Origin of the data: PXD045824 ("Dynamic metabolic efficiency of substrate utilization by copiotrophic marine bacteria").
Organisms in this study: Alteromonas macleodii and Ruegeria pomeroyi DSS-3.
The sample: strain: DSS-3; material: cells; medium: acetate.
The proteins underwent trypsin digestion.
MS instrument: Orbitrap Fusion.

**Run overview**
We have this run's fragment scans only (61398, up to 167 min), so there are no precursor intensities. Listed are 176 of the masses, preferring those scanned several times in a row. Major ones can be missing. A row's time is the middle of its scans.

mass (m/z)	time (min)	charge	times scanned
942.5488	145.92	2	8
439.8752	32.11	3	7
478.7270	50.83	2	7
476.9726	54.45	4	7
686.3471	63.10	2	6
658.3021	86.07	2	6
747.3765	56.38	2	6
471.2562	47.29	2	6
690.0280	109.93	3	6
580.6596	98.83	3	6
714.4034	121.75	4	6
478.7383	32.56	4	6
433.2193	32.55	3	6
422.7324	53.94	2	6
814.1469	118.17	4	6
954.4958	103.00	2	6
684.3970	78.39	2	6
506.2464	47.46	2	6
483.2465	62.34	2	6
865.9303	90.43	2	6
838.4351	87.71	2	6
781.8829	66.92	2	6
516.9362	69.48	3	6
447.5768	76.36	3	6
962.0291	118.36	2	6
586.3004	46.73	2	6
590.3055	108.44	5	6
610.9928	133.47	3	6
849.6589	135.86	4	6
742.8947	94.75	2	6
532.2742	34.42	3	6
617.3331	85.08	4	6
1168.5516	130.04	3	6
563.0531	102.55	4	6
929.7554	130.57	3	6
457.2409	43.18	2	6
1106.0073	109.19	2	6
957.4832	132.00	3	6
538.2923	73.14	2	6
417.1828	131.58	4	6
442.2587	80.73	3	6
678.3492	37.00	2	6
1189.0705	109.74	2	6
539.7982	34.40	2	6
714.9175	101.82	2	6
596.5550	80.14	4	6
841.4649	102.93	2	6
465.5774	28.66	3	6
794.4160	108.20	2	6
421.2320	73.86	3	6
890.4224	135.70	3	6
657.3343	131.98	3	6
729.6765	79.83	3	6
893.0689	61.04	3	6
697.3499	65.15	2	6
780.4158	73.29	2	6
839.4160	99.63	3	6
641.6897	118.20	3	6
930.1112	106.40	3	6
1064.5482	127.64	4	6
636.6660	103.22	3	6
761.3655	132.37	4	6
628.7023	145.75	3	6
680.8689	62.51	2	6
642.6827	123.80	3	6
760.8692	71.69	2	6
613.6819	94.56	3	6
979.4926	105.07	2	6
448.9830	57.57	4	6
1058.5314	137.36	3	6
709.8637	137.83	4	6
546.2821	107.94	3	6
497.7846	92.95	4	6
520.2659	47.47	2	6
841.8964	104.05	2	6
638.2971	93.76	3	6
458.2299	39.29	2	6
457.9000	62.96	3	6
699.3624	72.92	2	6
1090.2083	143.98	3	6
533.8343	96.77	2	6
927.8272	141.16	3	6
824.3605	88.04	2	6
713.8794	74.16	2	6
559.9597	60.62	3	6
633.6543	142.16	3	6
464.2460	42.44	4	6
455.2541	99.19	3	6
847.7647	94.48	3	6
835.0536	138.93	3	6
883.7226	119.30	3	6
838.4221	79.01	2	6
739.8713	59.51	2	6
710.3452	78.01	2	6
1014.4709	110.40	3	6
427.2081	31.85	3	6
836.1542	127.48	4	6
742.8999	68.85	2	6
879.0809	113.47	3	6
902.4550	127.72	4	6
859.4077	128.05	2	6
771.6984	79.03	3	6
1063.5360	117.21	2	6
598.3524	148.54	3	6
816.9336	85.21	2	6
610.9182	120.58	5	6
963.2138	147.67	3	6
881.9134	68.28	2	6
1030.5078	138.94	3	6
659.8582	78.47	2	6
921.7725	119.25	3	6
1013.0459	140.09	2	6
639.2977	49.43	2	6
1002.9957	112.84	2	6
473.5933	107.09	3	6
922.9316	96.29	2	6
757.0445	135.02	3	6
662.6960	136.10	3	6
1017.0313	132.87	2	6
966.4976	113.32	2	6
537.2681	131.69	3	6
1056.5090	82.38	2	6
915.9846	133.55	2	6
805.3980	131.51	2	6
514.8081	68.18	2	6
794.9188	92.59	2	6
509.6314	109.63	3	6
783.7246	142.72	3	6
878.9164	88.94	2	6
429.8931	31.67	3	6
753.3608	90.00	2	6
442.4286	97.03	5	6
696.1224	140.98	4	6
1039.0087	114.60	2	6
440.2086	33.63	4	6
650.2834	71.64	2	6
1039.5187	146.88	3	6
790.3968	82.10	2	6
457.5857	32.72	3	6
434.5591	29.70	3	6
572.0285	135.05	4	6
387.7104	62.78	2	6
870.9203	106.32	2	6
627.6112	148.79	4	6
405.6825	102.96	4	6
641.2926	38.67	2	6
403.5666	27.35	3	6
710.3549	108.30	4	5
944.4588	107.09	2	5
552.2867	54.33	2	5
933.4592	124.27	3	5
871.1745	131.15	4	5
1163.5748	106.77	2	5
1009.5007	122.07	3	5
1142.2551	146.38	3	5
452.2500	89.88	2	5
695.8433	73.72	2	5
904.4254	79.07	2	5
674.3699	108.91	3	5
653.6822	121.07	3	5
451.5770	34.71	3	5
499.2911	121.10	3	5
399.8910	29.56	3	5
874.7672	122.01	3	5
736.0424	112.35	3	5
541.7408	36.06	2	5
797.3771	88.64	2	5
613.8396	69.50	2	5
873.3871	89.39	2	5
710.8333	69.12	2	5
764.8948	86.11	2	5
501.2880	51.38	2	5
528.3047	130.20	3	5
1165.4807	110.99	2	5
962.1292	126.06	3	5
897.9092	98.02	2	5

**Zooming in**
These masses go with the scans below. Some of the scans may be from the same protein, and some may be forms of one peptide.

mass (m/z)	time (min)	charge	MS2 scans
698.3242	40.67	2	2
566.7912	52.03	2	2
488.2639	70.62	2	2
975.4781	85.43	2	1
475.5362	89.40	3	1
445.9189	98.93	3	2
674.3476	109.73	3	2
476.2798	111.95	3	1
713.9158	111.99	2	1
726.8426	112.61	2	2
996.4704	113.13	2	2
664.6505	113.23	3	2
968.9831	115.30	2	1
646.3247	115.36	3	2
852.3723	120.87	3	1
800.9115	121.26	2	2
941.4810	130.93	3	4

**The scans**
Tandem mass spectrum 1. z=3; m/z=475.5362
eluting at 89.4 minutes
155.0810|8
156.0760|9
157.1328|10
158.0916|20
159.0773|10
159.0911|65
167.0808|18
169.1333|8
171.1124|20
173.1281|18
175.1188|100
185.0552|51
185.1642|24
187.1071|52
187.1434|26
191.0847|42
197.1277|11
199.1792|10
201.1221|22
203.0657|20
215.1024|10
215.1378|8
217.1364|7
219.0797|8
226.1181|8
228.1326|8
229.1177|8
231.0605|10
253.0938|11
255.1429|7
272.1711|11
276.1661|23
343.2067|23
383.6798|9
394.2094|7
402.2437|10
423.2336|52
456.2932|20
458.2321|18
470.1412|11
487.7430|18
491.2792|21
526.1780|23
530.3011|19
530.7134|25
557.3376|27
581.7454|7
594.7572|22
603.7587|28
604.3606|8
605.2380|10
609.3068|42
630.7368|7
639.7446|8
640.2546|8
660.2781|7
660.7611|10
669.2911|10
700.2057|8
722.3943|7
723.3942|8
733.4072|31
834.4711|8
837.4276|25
Matched peaks: -
Candidate: no reliable match

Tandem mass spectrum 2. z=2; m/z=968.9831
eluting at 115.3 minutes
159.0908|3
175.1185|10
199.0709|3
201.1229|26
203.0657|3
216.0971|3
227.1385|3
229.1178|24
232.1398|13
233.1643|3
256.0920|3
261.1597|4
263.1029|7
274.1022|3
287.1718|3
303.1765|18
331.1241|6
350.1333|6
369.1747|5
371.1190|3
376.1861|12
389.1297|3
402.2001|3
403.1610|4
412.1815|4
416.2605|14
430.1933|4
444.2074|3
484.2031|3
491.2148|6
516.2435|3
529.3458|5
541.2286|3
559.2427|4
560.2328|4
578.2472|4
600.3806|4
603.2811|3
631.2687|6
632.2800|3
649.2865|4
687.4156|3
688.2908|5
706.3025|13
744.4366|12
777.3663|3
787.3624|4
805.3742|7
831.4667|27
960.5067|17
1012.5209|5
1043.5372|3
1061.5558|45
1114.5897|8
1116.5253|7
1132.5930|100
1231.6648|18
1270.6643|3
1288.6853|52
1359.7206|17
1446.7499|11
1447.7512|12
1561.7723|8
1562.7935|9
Matched peaks:
175.1185	y1
201.1229	a2
203.0657	internal DS
216.0971	internal SAG
229.1178	b2
232.1398	y2
233.1643	internal LF-CO
256.0920	internal DSA-H2O
261.1597	internal LF
263.1029	internal FD
274.1022	internal DSA
303.1765	y3
331.1241	internal DSAG
350.1333	internal FDS
376.1861	b3
416.2605	y4
491.2148	b4
529.3458	y5
560.2328	b5-H2O
578.2472	b5
600.3806	y6
631.2687	b6-H2O
649.2865	b6
687.4156	y7
688.2908	b7-H2O
706.3025	b7
744.4366	y8
787.3624	b8-H2O
805.3742	b8
831.4667	y9
960.5067	y10
1043.5372	y11-H2O
1061.5558	y11
1114.5897	y12-H2O
1132.5930	y12
1231.6648	y13
1270.6643	y14-H2O
1288.6853	y14
1359.7206	y15
1446.7499	y16
1447.7512	y16 M+1
1561.7723	y17
Candidate: DLFDSAGVATESGSALLAGR, probability 0.99
From: Amidase family protein (SPO3418, Q5LMZ4)

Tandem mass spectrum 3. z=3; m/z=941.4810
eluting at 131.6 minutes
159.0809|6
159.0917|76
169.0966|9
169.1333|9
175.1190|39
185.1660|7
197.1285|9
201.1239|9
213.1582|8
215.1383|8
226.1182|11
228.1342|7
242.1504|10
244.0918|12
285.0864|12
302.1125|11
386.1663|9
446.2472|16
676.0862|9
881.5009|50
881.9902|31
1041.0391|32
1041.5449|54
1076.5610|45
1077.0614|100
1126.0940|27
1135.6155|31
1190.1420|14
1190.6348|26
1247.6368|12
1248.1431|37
Matched peaks:
159.0917	Imm-W
169.0966	internal AP
175.1190	y1
185.1660	internal VL-CO
213.1582	internal VL
228.1342	internal GAV
242.1504	internal AVA
244.0918	internal DGA
302.1125	internal WD
446.2472	y3
1041.0391	y19++
1041.5449	y19++ M+1
1076.5610	y20++
1077.0614	y20++ M+1
1126.0940	y21++
1190.1420	y23++
1190.6348	y23++ M+1
1247.6368	y24++
Candidate: AAWDGAVAGFDAVLMPTAPILPPDRDR, probability 0.90
From: Amidase family protein (SPO3418, Q5LMZ4)

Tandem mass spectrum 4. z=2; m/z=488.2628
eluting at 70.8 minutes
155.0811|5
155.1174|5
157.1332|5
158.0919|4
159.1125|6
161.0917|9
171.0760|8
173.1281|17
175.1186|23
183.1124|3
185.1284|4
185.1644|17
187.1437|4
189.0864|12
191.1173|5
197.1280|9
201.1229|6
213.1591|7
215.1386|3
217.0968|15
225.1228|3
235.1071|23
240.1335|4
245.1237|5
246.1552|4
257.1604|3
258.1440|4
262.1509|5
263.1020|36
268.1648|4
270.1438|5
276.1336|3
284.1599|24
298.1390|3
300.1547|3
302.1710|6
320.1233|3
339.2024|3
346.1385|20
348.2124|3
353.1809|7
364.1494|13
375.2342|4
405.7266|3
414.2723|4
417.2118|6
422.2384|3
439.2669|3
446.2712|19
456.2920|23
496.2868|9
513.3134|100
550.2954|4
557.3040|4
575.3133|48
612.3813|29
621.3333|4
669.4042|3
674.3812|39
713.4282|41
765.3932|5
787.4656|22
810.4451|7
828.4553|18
Matched peaks:
155.0811	internal GP
157.1332	internal LA-CO
158.0919	y1-NH3
173.1281	internal TV-CO
175.1186	y1
183.1124	internal TV-H2O
185.1284	internal LA
201.1229	internal TV
235.1071	a2
240.1335	internal TVG-H2O
246.1552	y2
257.1604	y5++
258.1440	internal TVG
263.1020	b2
268.1648	internal GPL
339.2024	internal GPLA
346.1385	b3-H2O
348.2124	y7-H2O++
364.1494	b3
405.7266	y8-H2O++
439.2669	y4-NH3
456.2920	y4
496.2868	y5-NH3
513.3134	y5
612.3813	y6
713.4282	y7
810.4451	y8-H2O
828.4553	y8
Candidate: FDTVGPLAR, probability 0.90
From: Amidase family protein (SPO3418, Q5LMZ4)
Looks chimeric with: STLVEAISR/2 at m/z 488.28, with b2 189.0864, y2 262.1509, b3 302.1710, y3 375.2342, y4 446.2712, y5 575.3133, y6 674.3812, y7 787.4656

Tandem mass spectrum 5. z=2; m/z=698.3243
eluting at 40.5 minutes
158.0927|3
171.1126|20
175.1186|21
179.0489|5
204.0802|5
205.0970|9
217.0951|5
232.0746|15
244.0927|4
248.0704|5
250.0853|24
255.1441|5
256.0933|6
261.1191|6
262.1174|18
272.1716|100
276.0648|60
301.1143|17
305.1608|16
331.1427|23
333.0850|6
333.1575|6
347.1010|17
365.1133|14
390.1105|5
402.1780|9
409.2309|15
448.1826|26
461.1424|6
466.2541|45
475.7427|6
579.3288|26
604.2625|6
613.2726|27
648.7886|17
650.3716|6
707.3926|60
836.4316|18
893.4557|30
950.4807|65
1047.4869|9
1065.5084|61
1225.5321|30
Matched peaks:
158.0927	y1-NH3
171.1126	b2
175.1186	y1
204.0802	internal AC(+57.02)-CO
232.0746	internal AC(+57.02)
244.0927	internal GGE
248.0704	internal C(+57.02)D-CO
255.1441	y2-NH3
272.1716	y2
276.0648	internal C(+57.02)D
301.1143	internal GGEG
331.1427	b3
333.0850	internal C(+57.02)DG
347.1010	internal AC(+57.02)D
409.2309	y3
466.2541	y4
475.7427	y10++
579.3288	y5
604.2625	y12-H2O++
613.2726	y12++
648.7886	y13++
650.3716	y6
707.3926	y7
836.4316	y8
893.4557	y9
950.4807	y10
1047.4869	y11-H2O
1065.5084	y11
1225.5321	y12
Candidate: VAC(+57.02)DGGEGALGHPR, probability 0.99
From: Zinc finger CHCC-type domain-containing protein (SPO3846, Q5LLS5)

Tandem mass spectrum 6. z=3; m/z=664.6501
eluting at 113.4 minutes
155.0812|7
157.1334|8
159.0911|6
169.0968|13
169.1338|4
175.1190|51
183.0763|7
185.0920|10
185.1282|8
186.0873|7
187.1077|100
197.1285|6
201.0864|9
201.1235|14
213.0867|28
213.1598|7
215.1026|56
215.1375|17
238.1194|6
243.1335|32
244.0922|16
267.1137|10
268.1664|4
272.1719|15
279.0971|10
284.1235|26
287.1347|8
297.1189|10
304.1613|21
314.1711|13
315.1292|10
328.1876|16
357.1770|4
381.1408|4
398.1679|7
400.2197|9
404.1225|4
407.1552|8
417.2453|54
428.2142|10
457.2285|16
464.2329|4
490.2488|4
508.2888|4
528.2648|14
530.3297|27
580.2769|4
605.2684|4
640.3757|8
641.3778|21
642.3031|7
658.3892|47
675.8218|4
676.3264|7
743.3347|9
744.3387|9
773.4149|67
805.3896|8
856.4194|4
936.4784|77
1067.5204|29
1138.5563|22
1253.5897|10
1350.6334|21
Matched peaks:
175.1190	y1
183.0763	internal EA-H2O
185.0920	internal PD-CO
186.0873	internal AN
187.1077	a2
201.0864	internal EA
213.0867	internal PD
213.1598	internal VI
215.1026	b2
215.1375	internal IE-CO
243.1335	internal IE
244.0922	internal DQ
279.0971	internal YD
284.1235	internal PDA
287.1347	y2-NH3
297.1189	internal EAN-H2O
304.1613	y2
314.1711	internal IEA
315.1292	internal EAN
328.1876	b3
357.1770	internal DQI
398.1679	internal ANPD
400.2197	y3-NH3
407.1552	internal YDQ
417.2453	y3
428.2142	internal IEAN
457.2285	b4
528.2648	b5
530.3297	y4
640.3757	y5-H2O
642.3031	b6
658.3892	y5
675.8218	y11++
676.3264	y11++ M+1
773.4149	y6
936.4784	y7
1067.5204	y8
1138.5563	y9
1253.5897	y10
1350.6334	y11
Candidate: DVIEANPDAMYDQILER, probability 0.99
From: Amidase family protein (SPO3418, Q5LMZ4)

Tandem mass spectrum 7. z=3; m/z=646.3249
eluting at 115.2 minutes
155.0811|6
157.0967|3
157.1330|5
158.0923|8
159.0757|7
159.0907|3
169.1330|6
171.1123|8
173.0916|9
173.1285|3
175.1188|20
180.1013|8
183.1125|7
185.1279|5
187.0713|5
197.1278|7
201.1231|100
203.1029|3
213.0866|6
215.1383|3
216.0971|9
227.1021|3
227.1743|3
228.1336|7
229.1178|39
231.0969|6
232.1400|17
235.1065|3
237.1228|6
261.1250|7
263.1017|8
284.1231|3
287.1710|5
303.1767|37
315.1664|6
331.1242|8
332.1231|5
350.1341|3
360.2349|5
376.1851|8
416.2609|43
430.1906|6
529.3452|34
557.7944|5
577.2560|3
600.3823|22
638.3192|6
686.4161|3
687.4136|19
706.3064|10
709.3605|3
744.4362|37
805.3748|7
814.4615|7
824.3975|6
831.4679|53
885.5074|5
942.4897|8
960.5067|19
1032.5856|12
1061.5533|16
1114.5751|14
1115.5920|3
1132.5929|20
The same neutral mass as scan 2, in a different charge state and at about the same time. Shared peaks include that scan's y5, y6, y7, y8, y9, y10, y11 and y12.
Matched peaks:
155.0811	internal AT-H2O
157.0967	internal GV
157.1330	internal AL-CO
158.0923	y1-NH3
159.0757	internal SA
171.1123	internal VA
173.0916	internal AT
175.1188	y1
185.1279	internal AL
201.1231	a2
203.1029	internal TE-CO
213.0866	internal TE-H2O
216.0971	internal SAG
227.1743	internal LL
228.1336	internal AGV
229.1178	b2
231.0969	internal TE
232.1400	y2
235.1065	internal FD-CO
263.1017	internal FD
303.1767	y3
315.1664	internal SAGV
331.1242	internal DSAG
332.1231	internal FDS-H2O
350.1341	internal FDS
376.1851	b3
416.2609	y4
529.3452	y5
557.7944	y12-H2O++
600.3823	y6
687.4136	y7
706.3064	b7
744.4362	y8
805.3748	b8
831.4679	y9
942.4897	y10-H2O
960.5067	y10
1061.5533	y11
1114.5751	y12-H2O
1132.5929	y12
Candidate: DLFDSAGVATESGSALLAGR, probability 0.99
From: Amidase family protein (SPO3418, Q5LMZ4)

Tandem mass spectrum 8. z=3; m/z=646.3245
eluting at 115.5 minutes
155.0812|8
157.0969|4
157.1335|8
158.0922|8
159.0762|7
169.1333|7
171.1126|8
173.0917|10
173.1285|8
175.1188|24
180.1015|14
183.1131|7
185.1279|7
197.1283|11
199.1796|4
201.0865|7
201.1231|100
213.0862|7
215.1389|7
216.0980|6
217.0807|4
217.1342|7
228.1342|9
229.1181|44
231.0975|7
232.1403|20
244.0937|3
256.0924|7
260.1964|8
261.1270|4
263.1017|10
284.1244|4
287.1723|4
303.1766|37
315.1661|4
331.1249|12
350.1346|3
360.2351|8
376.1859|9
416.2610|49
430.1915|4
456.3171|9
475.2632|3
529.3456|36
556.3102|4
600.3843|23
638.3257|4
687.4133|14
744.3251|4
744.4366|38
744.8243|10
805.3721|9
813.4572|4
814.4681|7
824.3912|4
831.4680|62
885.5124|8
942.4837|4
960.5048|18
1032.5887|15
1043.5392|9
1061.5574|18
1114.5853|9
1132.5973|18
The same neutral mass as scan 2, in a different charge state and at about the same time. Shared peaks include scan 2's y5, y6, y7, y8, y9, y10, y11 and y12.
Matched peaks:
155.0812	internal AT-H2O
157.0969	internal GV
157.1335	internal AL-CO
158.0922	y1-NH3
159.0762	internal SA
173.0917	internal AT
175.1188	y1
185.1279	internal AL
201.1231	a2
213.0862	internal TE-H2O
216.0980	internal SAG
217.0807	internal ES
228.1342	internal AGV
229.1181	b2
231.0975	internal TE
232.1403	y2
263.1017	internal FD
303.1766	y3
315.1661	internal SAGV
331.1249	internal DSAG
350.1346	internal FDS
376.1859	b3
416.2610	y4
529.3456	y5
600.3843	y6
687.4133	y7
744.4366	y8
805.3721	b8
813.4572	y9-H2O
831.4680	y9
960.5048	y10
1043.5392	y11-H2O
1061.5574	y11
1114.5853	y12-H2O
1132.5973	y12
Candidate: DLFDSAGVATESGSALLAGR, probability 0.99
From: Amidase family protein (SPO3418, Q5LMZ4)
Looks chimeric with: IGHGQVIDHMFLDGLEDAYDKGR/4 at m/z 647.31, with b2 171.1126, y3 360.2351, y4 475.2632, y5 638.3257, y7 824.3912

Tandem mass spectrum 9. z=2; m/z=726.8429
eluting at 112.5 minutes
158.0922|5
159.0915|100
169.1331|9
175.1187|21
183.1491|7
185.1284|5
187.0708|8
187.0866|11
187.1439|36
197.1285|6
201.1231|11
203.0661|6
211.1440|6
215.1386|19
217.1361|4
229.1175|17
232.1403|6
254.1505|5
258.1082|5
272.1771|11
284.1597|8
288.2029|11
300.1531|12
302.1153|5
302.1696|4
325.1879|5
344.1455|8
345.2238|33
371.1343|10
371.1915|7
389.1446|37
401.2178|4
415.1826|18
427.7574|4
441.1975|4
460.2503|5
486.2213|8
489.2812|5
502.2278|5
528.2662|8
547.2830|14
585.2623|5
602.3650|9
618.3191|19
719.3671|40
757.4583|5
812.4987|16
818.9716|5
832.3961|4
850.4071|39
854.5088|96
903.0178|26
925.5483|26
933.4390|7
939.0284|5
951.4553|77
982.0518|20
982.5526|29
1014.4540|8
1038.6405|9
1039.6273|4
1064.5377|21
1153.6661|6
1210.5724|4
Matched peaks:
158.0922	y1-NH3
159.0915	Imm-W
175.1187	y1
187.1439	internal LT-CO
197.1285	internal LT-H2O
201.1231	internal DL-CO
203.0661	b2
215.1386	internal LT
229.1175	internal DL
232.1403	y2
302.1153	internal DW
345.2238	y3
371.1343	b3-H2O
389.1446	b3
401.2178	internal WLT
460.2503	y4
502.2278	b4
547.2830	y5
585.2623	b5-H2O
618.3191	y6
719.3671	y7
832.3961	y8-H2O
850.4071	y8
933.4390	y9-H2O
951.4553	y9
1064.5377	y10
Candidate: SDWLTMTASDLGR, probability 0.99
From: Amidase family protein (SPO3418, Q5LMZ4)
Looks chimeric with: ADLDLAPGVALELR/2 at m/z 726.91, with b2 187.0708, y2 288.2029, b3 300.1531, b4 415.1826, b5 528.2662, y7 757.4583, y8 854.5088, y9 925.5483

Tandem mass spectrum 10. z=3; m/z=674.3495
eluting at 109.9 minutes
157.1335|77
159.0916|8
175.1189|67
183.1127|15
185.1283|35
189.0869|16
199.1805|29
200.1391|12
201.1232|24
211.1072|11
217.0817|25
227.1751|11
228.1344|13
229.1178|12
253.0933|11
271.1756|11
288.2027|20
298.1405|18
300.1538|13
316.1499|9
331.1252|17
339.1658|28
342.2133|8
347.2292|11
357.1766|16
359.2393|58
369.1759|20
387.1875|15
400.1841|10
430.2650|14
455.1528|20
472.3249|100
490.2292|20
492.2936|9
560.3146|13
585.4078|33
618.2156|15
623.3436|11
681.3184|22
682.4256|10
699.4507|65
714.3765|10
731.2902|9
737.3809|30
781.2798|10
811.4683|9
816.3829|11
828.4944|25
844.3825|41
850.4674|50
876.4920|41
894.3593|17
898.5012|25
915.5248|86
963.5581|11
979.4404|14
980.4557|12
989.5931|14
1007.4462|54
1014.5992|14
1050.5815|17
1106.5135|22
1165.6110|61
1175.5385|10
Matched peaks:
157.1335	internal LA-CO
175.1189	y1
183.1127	internal LS-H2O
185.1283	internal LA
189.0869	internal SE-CO
199.1805	a2
200.1391	internal NL-CO
201.1232	internal LS
217.0817	internal SE
227.1751	b2
228.1344	internal NL
253.0933	internal DH
271.1756	y2-NH3
288.2027	y2
298.1405	internal LSD-H2O
316.1499	internal LSD
331.1252	internal SEN
339.1658	internal ENL-H2O
342.2133	y3-NH3
357.1766	internal ENL
359.2393	y3
455.1528	internal SDHD
472.3249	y4
585.4078	y5
681.3184	b6
682.4256	y6-NH3
699.4507	y6
811.4683	y7-NH3
816.3829	a7
828.4944	y7
844.3825	b7
898.5012	y8-NH3
915.5248	y8
1007.4462	b8
1014.5992	y9
1106.5135	b9
1175.5385	b10-H2O
Candidate: LLSDHDYYVSENLLALR, probability 0.99
From: Amidase family protein (SPO3418, Q5LMZ4)

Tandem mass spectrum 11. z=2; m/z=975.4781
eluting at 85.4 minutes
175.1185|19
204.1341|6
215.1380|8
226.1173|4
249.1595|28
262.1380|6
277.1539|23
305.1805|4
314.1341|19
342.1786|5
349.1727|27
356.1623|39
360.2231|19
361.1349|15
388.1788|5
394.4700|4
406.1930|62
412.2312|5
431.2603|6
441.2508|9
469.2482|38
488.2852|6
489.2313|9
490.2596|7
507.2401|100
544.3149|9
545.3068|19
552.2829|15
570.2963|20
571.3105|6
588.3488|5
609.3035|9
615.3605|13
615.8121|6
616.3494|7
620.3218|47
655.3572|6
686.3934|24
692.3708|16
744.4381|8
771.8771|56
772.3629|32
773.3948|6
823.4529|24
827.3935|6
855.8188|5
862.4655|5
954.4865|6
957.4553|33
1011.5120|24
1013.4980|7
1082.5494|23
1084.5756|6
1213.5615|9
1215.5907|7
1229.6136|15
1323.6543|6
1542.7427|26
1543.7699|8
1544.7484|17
Matched peaks: -
Candidate: none found
Several fragments fit a peptide of similar m/z: IYEPTDFAGMHAAGAVAAR/2 at m/z 974.47, with y1 175.1185, b2 277.1539, y7 615.3605, y8 686.3934, y9 823.4529, y11 1011.5120, y12 1082.5494, y13 1229.6136, y16 1542.7427

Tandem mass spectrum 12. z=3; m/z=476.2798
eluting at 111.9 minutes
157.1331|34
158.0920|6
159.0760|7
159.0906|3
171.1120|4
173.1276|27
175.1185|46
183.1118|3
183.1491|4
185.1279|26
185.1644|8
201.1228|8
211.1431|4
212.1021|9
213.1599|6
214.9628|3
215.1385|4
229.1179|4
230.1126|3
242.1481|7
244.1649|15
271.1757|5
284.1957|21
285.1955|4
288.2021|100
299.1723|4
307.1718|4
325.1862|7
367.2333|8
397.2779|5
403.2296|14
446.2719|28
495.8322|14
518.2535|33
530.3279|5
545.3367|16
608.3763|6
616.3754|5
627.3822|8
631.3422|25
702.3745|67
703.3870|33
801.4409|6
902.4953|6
Matched peaks:
157.1331	a2
158.0920	y1-NH3
171.1120	internal AV
173.1276	internal TV-CO
175.1185	y1
183.1118	internal TV-H2O
185.1279	b2
185.1644	internal VL-CO
201.1228	internal TV
212.1021	internal QT-H2O
213.1599	internal VL
229.1179	internal LD
230.1126	internal QT
242.1481	internal LQ
271.1757	y2-NH3
284.1957	b3
288.2021	y2
307.1718	y5-H2O++
397.2779	b4
403.2296	y3
518.2535	y4
608.3763	b6-H2O
631.3422	y5
702.3745	y6
801.4409	y7
902.4953	y8
Candidate: LAVLQTVALDDLR, probability 0.99
From: Amidase family protein (SPO3418, Q5LMZ4)

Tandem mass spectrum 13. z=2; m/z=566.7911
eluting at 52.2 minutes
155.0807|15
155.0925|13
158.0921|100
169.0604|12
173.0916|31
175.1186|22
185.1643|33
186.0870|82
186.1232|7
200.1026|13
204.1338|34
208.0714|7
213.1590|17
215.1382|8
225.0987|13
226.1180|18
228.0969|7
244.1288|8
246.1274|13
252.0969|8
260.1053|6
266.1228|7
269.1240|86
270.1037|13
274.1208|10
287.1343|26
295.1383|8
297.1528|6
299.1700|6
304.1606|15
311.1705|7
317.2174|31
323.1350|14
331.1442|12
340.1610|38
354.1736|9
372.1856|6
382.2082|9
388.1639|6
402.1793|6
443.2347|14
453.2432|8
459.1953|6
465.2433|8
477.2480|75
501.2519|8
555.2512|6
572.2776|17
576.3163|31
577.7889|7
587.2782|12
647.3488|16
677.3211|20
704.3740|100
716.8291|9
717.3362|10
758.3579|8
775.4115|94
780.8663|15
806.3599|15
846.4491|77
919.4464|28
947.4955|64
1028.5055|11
Matched peaks:
155.0807	internal AT-H2O
158.0921	a2
169.0604	b2-NH3
173.0916	internal AT
186.0870	b2
186.1232	y2-H2O
200.1026	internal AAG
204.1338	y2
226.1180	internal ATA-H2O
244.1288	internal ATA
246.1274	internal C(+57.02)L-CO
260.1053	internal VC(+57.02)
269.1240	b3-H2O
274.1208	internal C(+57.02)L
287.1343	b3
299.1700	internal AGAV
317.2174	y3
331.1442	internal AVC(+57.02)
340.1610	b4-H2O
388.1639	internal GAVC(+57.02)
465.2433	y10-H2O++
477.2480	y4
501.2519	y11-NH3++
576.3163	y5
647.3488	y6
704.3740	y7
775.4115	y8
846.4491	y9
947.4955	y10
Candidate: NATAAGAVC(+57.02)LGK, probability 0.99
From: Amidase family protein (SPO3418, Q5LMZ4)

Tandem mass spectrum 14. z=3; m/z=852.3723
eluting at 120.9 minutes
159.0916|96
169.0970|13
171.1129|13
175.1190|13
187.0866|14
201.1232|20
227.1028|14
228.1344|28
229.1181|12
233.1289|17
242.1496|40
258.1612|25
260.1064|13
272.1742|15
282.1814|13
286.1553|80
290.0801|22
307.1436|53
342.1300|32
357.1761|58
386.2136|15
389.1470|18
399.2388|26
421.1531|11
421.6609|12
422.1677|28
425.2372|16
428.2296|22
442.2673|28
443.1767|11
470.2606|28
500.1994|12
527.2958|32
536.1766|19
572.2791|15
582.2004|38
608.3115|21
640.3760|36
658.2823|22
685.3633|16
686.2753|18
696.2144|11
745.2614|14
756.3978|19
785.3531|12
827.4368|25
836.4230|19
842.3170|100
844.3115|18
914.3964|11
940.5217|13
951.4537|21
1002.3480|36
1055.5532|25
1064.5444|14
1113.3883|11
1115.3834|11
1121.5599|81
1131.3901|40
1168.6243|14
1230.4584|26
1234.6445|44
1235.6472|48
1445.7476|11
Matched peaks:
159.0916	Imm-W
201.1232	internal VE-CO
227.1028	internal PE
229.1181	internal VE
242.1496	internal LQ
258.1612	a2
286.1553	b2
290.0801	internal EC(+57.02)
307.1436	y2
342.1300	internal PED
389.1470	internal VEC(+57.02)
399.2388	b3
421.1531	internal C(+57.02)PY
421.6609	y6++
422.1677	y3
428.2296	internal WLQ
443.1767	internal PEDT
500.1994	internal PEDTG
527.2958	b4
536.1766	internal PYC(+57.02)D
582.2004	y4
640.3760	b5
686.2753	internal PEDTGW
696.2144	internal PYC(+57.02)DC(+57.02)
745.2614	y5
842.3170	y6
1002.3480	y7
1064.5444	b9-H2O
1113.3883	y8-H2O
1121.5599	b10-H2O
1131.3901	y8
1230.4584	y9
Candidate: VWLQIPEDTGWVEC(+57.02)PYC(+57.02)DC(+57.02)K, probability 0.99
From: Zinc finger CHCC-type domain-containing protein (SPO3846, Q5LLS5)

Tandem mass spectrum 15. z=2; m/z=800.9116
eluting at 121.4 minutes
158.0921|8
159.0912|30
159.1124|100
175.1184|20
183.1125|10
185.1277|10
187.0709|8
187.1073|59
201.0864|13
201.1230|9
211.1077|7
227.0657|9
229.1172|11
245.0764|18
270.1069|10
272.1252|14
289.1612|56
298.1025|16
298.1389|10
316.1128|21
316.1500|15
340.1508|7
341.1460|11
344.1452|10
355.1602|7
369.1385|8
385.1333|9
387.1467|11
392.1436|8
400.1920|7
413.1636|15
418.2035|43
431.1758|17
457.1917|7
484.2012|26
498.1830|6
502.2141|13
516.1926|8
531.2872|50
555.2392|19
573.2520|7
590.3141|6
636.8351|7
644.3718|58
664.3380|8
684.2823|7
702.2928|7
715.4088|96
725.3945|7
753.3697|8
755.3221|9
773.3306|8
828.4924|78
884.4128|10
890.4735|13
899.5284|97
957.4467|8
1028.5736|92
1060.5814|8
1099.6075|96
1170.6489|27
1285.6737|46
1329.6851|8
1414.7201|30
Matched peaks:
158.0921	y1-NH3
159.1124	a2
175.1184	y1
185.1277	internal AL
187.0709	internal DA
187.1073	b2
201.0864	internal AE
201.1230	internal VE-CO
211.1077	internal VE-H2O
227.0657	internal ED-H2O
229.1172	internal VE
245.0764	internal ED
272.1252	internal AAE
289.1612	y3
298.1025	internal EDA-H2O
298.1389	b3-H2O
316.1128	internal EDA
316.1500	b3
344.1452	internal VED
400.1920	y4-H2O
413.1636	b4-H2O
418.2035	y4
431.1758	b4
484.2012	b5-H2O
502.2141	b5
531.2872	y5
555.2392	b6-H2O
573.2520	b6
644.3718	y6
684.2823	b7-H2O
702.2928	b7
715.4088	y7
755.3221	b8-H2O
773.3306	b8
828.4924	y8
899.5284	y9
957.4467	b10
1028.5736	y10
1099.6075	y11
1170.6489	y12
1285.6737	y13
1414.7201	y14
Candidate: SVEDAAEALALLEGGR, probability 0.99
From: Amidase family protein (SPO3418, Q5LMZ4)

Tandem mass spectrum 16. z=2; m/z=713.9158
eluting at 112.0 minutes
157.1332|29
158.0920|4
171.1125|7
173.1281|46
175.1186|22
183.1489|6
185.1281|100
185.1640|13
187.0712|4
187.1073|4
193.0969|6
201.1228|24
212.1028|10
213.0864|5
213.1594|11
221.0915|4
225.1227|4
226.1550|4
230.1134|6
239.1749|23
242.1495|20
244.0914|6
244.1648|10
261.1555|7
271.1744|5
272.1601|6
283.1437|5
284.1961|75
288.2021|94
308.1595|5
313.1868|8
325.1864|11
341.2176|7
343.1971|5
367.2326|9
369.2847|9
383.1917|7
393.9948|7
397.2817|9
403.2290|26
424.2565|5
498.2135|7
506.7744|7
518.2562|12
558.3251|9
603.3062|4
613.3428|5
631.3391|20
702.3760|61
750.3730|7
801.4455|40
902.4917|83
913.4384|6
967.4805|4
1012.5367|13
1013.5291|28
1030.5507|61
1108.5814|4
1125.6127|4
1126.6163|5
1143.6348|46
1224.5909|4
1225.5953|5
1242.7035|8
The same neutral mass as scan 12, at another charge and at about the same time. Recurring here: that scan's y1, y2, y3, y4, y5, y6, y7 and y8.
Matched peaks:
157.1332	a2
158.0920	y1-NH3
171.1125	internal AV
173.1281	internal TV-CO
175.1186	y1
185.1281	b2
185.1640	internal VL-CO
201.1228	internal TV
212.1028	internal QT-H2O
213.1594	internal VL
230.1134	internal QT
242.1495	internal LQ
271.1744	y2-NH3
272.1601	internal TVA
284.1961	b3
288.2021	y2
325.1864	internal LQT-H2O
341.2176	internal VLQ
343.1971	internal LQT
369.2847	a4
397.2817	b4
403.2290	y3
506.7744	y9-H2O++
518.2562	y4
613.3428	y11-NH3++
631.3391	y5
702.3760	y6
801.4455	y7
902.4917	y8
1012.5367	y9-H2O
1013.5291	y9-NH3
1030.5507	y9
1126.6163	y10-NH3
1143.6348	y10
1242.7035	y11
Candidate: LAVLQTVALDDLR, probability 0.99
From: Amidase family protein (SPO3418, Q5LMZ4)

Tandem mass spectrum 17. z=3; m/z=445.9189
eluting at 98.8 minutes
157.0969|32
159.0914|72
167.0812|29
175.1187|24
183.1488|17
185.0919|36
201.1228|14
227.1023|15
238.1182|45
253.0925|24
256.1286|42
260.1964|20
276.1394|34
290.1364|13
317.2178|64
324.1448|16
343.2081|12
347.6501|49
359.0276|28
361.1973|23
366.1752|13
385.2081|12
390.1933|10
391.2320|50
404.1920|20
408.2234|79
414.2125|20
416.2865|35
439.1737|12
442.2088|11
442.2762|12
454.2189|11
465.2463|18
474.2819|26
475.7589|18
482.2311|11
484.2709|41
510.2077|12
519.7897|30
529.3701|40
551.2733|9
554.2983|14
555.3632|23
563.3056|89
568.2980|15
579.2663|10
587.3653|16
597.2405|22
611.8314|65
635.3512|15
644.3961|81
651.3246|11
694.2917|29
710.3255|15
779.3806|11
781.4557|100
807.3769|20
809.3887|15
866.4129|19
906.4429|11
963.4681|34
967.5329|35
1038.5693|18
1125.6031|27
Matched peaks:
157.0969	internal VG
159.0914	Imm-W
167.0812	internal PS-H2O
183.1488	a2
185.0919	internal PS
238.1182	internal PSA-H2O
253.0925	internal HD
256.1286	internal PSA
260.1964	y2
317.2178	y3
324.1448	internal WH
366.1752	internal HDL
385.2081	internal DLVG
391.2320	y7++
404.1920	b7++
408.2234	y11+++
416.2865	y4
439.1737	internal WHD
442.2088	internal PSAW
465.2463	internal HDLV
475.7589	y8-NH3++
484.2709	y8++
510.2077	internal AWHD
519.7897	y9++
529.3701	y5
554.2983	y10-H2O++
563.3056	y10++
579.2663	internal PSAWH
611.8314	y11++
644.3961	y6
694.2917	internal PSAWHD
779.3806	a7
781.4557	y7
807.3769	b7
967.5329	y8
1038.5693	y9
1125.6031	y10
Candidate: IPSAWHDLVGLK, probability 0.99
From: Amidase family protein (SPO3418, Q5LMZ4)

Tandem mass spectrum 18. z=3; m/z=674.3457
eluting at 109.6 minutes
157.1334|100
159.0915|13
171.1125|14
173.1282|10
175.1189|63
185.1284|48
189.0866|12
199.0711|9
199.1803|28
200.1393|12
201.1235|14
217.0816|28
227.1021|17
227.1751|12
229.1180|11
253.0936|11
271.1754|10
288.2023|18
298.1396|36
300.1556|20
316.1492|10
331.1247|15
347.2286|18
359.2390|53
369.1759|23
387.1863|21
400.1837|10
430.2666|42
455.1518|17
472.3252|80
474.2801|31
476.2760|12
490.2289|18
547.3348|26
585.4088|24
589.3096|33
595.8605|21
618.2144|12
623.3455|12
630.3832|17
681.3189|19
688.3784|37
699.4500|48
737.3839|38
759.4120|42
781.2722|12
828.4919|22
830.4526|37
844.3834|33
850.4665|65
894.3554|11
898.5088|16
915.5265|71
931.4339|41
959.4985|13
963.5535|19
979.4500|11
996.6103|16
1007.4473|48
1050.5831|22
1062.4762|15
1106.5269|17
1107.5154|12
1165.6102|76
Same precursor as scan 10 and at about the same time. Shared peaks include that scan's y1, y2, y3, y4, y5, y6, y7 and y8.
Matched peaks:
175.1189	y1
199.1803	a2
227.1751	b2
271.1754	y2-NH3
288.2023	y2
298.1396	internal LSD-H2O
316.1492	internal LSD
331.1247	internal SEN
359.2390	y3
455.1518	internal SDHD
472.3252	y4
585.4088	y5
681.3189	b6
699.4500	y6
828.4919	y7
844.3834	b7
915.5265	y8
979.4500	a8
1007.4473	b8
Candidate: LLSDHDYYVSENLLALR, probability 0.99
From: Amidase family protein (SPO3418, Q5LMZ4)
Looks chimeric with: KALTETDGDMEAAVDWLR/3 at m/z 674.33, with b2 200.1393, y3 474.2801, y4 589.3096, y5 688.3784, y6 759.4120, y7 830.4526, b9 931.4339, y8 959.4985, b10 1062.4762

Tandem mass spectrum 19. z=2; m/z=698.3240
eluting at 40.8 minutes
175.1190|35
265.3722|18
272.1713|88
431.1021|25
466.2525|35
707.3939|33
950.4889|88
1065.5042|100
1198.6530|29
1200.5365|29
The same precursor as scan 5 and at about the same time. Recurring here: that scan's y1, y2, y4, y7, y10 and y11.
Matched peaks:
175.1190	y1
272.1713	y2
466.2525	y4
707.3939	y7
950.4889	y10
1065.5042	y11
Candidate: VAC(+57.02)DGGEGALGHPR, probability 0.90
From: Zinc finger CHCC-type domain-containing protein (SPO3846, Q5LLS5)

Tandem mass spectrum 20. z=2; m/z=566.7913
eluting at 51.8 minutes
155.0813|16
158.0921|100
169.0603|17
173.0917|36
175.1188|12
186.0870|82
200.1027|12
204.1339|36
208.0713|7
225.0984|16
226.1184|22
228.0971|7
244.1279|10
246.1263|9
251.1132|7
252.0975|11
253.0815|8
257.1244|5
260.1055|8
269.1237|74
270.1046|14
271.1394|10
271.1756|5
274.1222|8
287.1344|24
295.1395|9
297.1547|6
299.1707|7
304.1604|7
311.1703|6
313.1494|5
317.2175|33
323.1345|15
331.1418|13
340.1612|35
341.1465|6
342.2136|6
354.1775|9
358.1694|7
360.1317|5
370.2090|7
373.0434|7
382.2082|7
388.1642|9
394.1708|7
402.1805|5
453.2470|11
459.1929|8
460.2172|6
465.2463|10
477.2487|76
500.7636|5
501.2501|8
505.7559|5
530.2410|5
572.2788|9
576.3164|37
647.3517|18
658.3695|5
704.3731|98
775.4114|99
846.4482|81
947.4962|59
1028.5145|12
The same precursor as scan 13 and at about the same time. Shared peaks include that scan's y3, y4, y5, y6, y7, y8, y9 and y10.
Matched peaks:
155.0813	internal AT-H2O
158.0921	a2
169.0603	b2-NH3
173.0917	internal AT
186.0870	b2
200.1027	internal AAG
204.1339	y2
226.1184	internal ATA-H2O
244.1279	internal ATA
246.1263	internal C(+57.02)L-CO
260.1055	internal VC(+57.02)
269.1237	b3-H2O
270.1046	b3-NH3
271.1394	internal AAGA
274.1222	internal C(+57.02)L
287.1344	b3
299.1707	internal AGAV
317.2175	y3
331.1418	internal AVC(+57.02)
340.1612	b4-H2O
341.1465	b4-NH3
358.1694	b4
388.1642	internal GAVC(+57.02)
460.2172	y4-NH3
465.2463	y10-H2O++
477.2487	y4
500.7636	y11-H2O++
576.3164	y5
647.3517	y6
704.3731	y7
775.4114	y8
846.4482	y9
947.4962	y10
Candidate: NATAAGAVC(+57.02)LGK, probability 0.99
From: Amidase family protein (SPO3418, Q5LMZ4)

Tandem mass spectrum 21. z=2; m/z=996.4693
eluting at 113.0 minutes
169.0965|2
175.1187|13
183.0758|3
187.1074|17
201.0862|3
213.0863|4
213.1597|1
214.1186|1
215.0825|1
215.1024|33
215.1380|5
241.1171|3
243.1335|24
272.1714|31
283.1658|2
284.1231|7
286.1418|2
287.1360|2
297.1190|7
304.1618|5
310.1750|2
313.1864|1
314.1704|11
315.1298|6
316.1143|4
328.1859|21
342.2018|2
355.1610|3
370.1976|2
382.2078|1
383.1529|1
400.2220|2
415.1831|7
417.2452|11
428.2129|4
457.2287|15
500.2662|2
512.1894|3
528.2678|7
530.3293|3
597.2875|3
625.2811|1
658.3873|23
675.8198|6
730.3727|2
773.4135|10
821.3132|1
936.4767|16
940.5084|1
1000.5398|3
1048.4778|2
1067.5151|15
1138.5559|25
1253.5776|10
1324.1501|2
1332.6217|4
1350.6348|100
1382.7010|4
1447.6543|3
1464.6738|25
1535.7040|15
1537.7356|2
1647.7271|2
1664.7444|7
Same neutral mass as scan 6, in a different charge state and at about the same time. The peaks in common include scan 6's y5, y6, y7, y8, y9, y10, y11 and y11++.
Matched peaks:
175.1187	y1
183.0758	internal EA-H2O
187.1074	a2
201.0862	internal EA
213.0863	internal PD
213.1597	internal VI
215.1024	b2
215.1380	internal IE-CO
243.1335	internal IE
284.1231	internal PDA
287.1360	y2-NH3
297.1190	internal EAN-H2O
304.1618	y2
310.1750	b3-H2O
314.1704	internal IEA
315.1298	internal EAN
328.1859	b3
342.2018	internal VIE
400.2220	y3-NH3
417.2452	y3
428.2129	internal IEAN
457.2287	b4
528.2678	b5
530.3293	y4
625.2811	b6-NH3
658.3873	y5
675.8198	y11++
773.4135	y6
936.4767	y7
1067.5151	y8
1138.5559	y9
1253.5776	y10
1332.6217	y11-H2O
1350.6348	y11
1447.6543	y12-NH3
1464.6738	y12
1535.7040	y13
1647.7271	y14-NH3
1664.7444	y14
Candidate: DVIEANPDAMYDQILER, probability 0.99
From: Amidase family protein (SPO3418, Q5LMZ4)

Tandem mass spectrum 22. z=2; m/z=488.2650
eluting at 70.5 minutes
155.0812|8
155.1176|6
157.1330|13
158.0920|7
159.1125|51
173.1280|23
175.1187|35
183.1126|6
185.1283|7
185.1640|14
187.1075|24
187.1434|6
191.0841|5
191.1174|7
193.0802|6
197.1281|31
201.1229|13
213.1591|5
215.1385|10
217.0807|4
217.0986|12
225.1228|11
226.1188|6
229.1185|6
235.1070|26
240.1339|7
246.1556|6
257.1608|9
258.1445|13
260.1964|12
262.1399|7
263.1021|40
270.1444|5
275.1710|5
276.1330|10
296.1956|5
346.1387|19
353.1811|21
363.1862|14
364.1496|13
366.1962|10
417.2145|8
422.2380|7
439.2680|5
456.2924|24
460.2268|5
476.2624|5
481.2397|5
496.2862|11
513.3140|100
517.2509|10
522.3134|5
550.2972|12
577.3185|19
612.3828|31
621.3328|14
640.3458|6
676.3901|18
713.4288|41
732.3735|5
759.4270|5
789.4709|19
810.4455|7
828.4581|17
The same precursor as scan 4 and at about the same time. The peaks in common include that scan's y1, y2, y4, y5, y5++, y6, y7 and y8.
Matched peaks:
155.0812	internal GP
157.1330	internal LA-CO
158.0920	y1-NH3
173.1280	internal TV-CO
175.1187	y1
183.1126	internal TV-H2O
185.1283	internal LA
201.1229	internal TV
217.0807	internal DT
235.1070	a2
240.1339	internal TVG-H2O
246.1556	y2
257.1608	y5++
258.1445	internal TVG
263.1021	b2
346.1387	b3-H2O
364.1496	b3
439.2680	y4-NH3
456.2924	y4
496.2862	y5-NH3
513.3140	y5
612.3828	y6
713.4288	y7
810.4455	y8-H2O
828.4581	y8
Candidate: FDTVGPLAR, probability 0.99
From: Amidase family protein (SPO3418, Q5LMZ4)

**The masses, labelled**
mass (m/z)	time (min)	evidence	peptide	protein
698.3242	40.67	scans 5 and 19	VAC(+57.02)DGGEGALGHPR	Zinc finger CHCC-type domain-containing protein (Q5LLS5)
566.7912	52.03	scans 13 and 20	NATAAGAVC(+57.02)LGK	Amidase family protein (Q5LMZ4)
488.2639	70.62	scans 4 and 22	FDTVGPLAR	Amidase family protein (Q5LMZ4)
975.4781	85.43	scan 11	unknown	-
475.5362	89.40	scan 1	unknown	-
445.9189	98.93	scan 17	IPSAWHDLVGLK	Amidase family protein (Q5LMZ4)
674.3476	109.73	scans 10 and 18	LLSDHDYYVSENLLALR	Amidase family protein (Q5LMZ4)
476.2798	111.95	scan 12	LAVLQTVALDDLR	Amidase family protein (Q5LMZ4)
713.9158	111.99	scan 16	LAVLQTVALDDLR	Amidase family protein (Q5LMZ4)
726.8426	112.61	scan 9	SDWLTMTASDLGR	Amidase family protein (Q5LMZ4)
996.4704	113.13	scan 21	DVIEANPDAMYDQILER	Amidase family protein (Q5LMZ4)
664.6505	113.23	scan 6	DVIEANPDAMYDQILER	Amidase family protein (Q5LMZ4)
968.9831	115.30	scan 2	DLFDSAGVATESGSALLAGR	Amidase family protein (Q5LMZ4)
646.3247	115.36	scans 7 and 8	DLFDSAGVATESGSALLAGR	Amidase family protein (Q5LMZ4)
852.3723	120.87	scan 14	VWLQIPEDTGWVEC(+57.02)PYC(+57.02)DC(+57.02)K	Zinc finger CHCC-type domain-containing protein (Q5LLS5)
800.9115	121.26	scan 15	SVEDAAEALALLEGGR	Amidase family protein (Q5LMZ4)
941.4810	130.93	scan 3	AAWDGAVAGFDAVLMPTAPILPPDRDR	Amidase family protein (Q5LMZ4)

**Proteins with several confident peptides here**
- Scans 2, 3, 4, 6, 7, 8, 9, 10, 12, 13, 15, 16, 17, 18, 20, 21 and 22: 10 peptides of Amidase family protein (SPO3418, Q5LMZ4). These scans cover residues 2-14, 81-100, 111-122, 182-193, 211-235, 249-261, 311-327 and 351-394 of its 442 residues.
- Scans 5, 14 and 19: 2 peptides of Zinc finger CHCC-type domain-containing protein (SPO3846, Q5LLS5). These scans cover residues 16-49 of its 59 residues.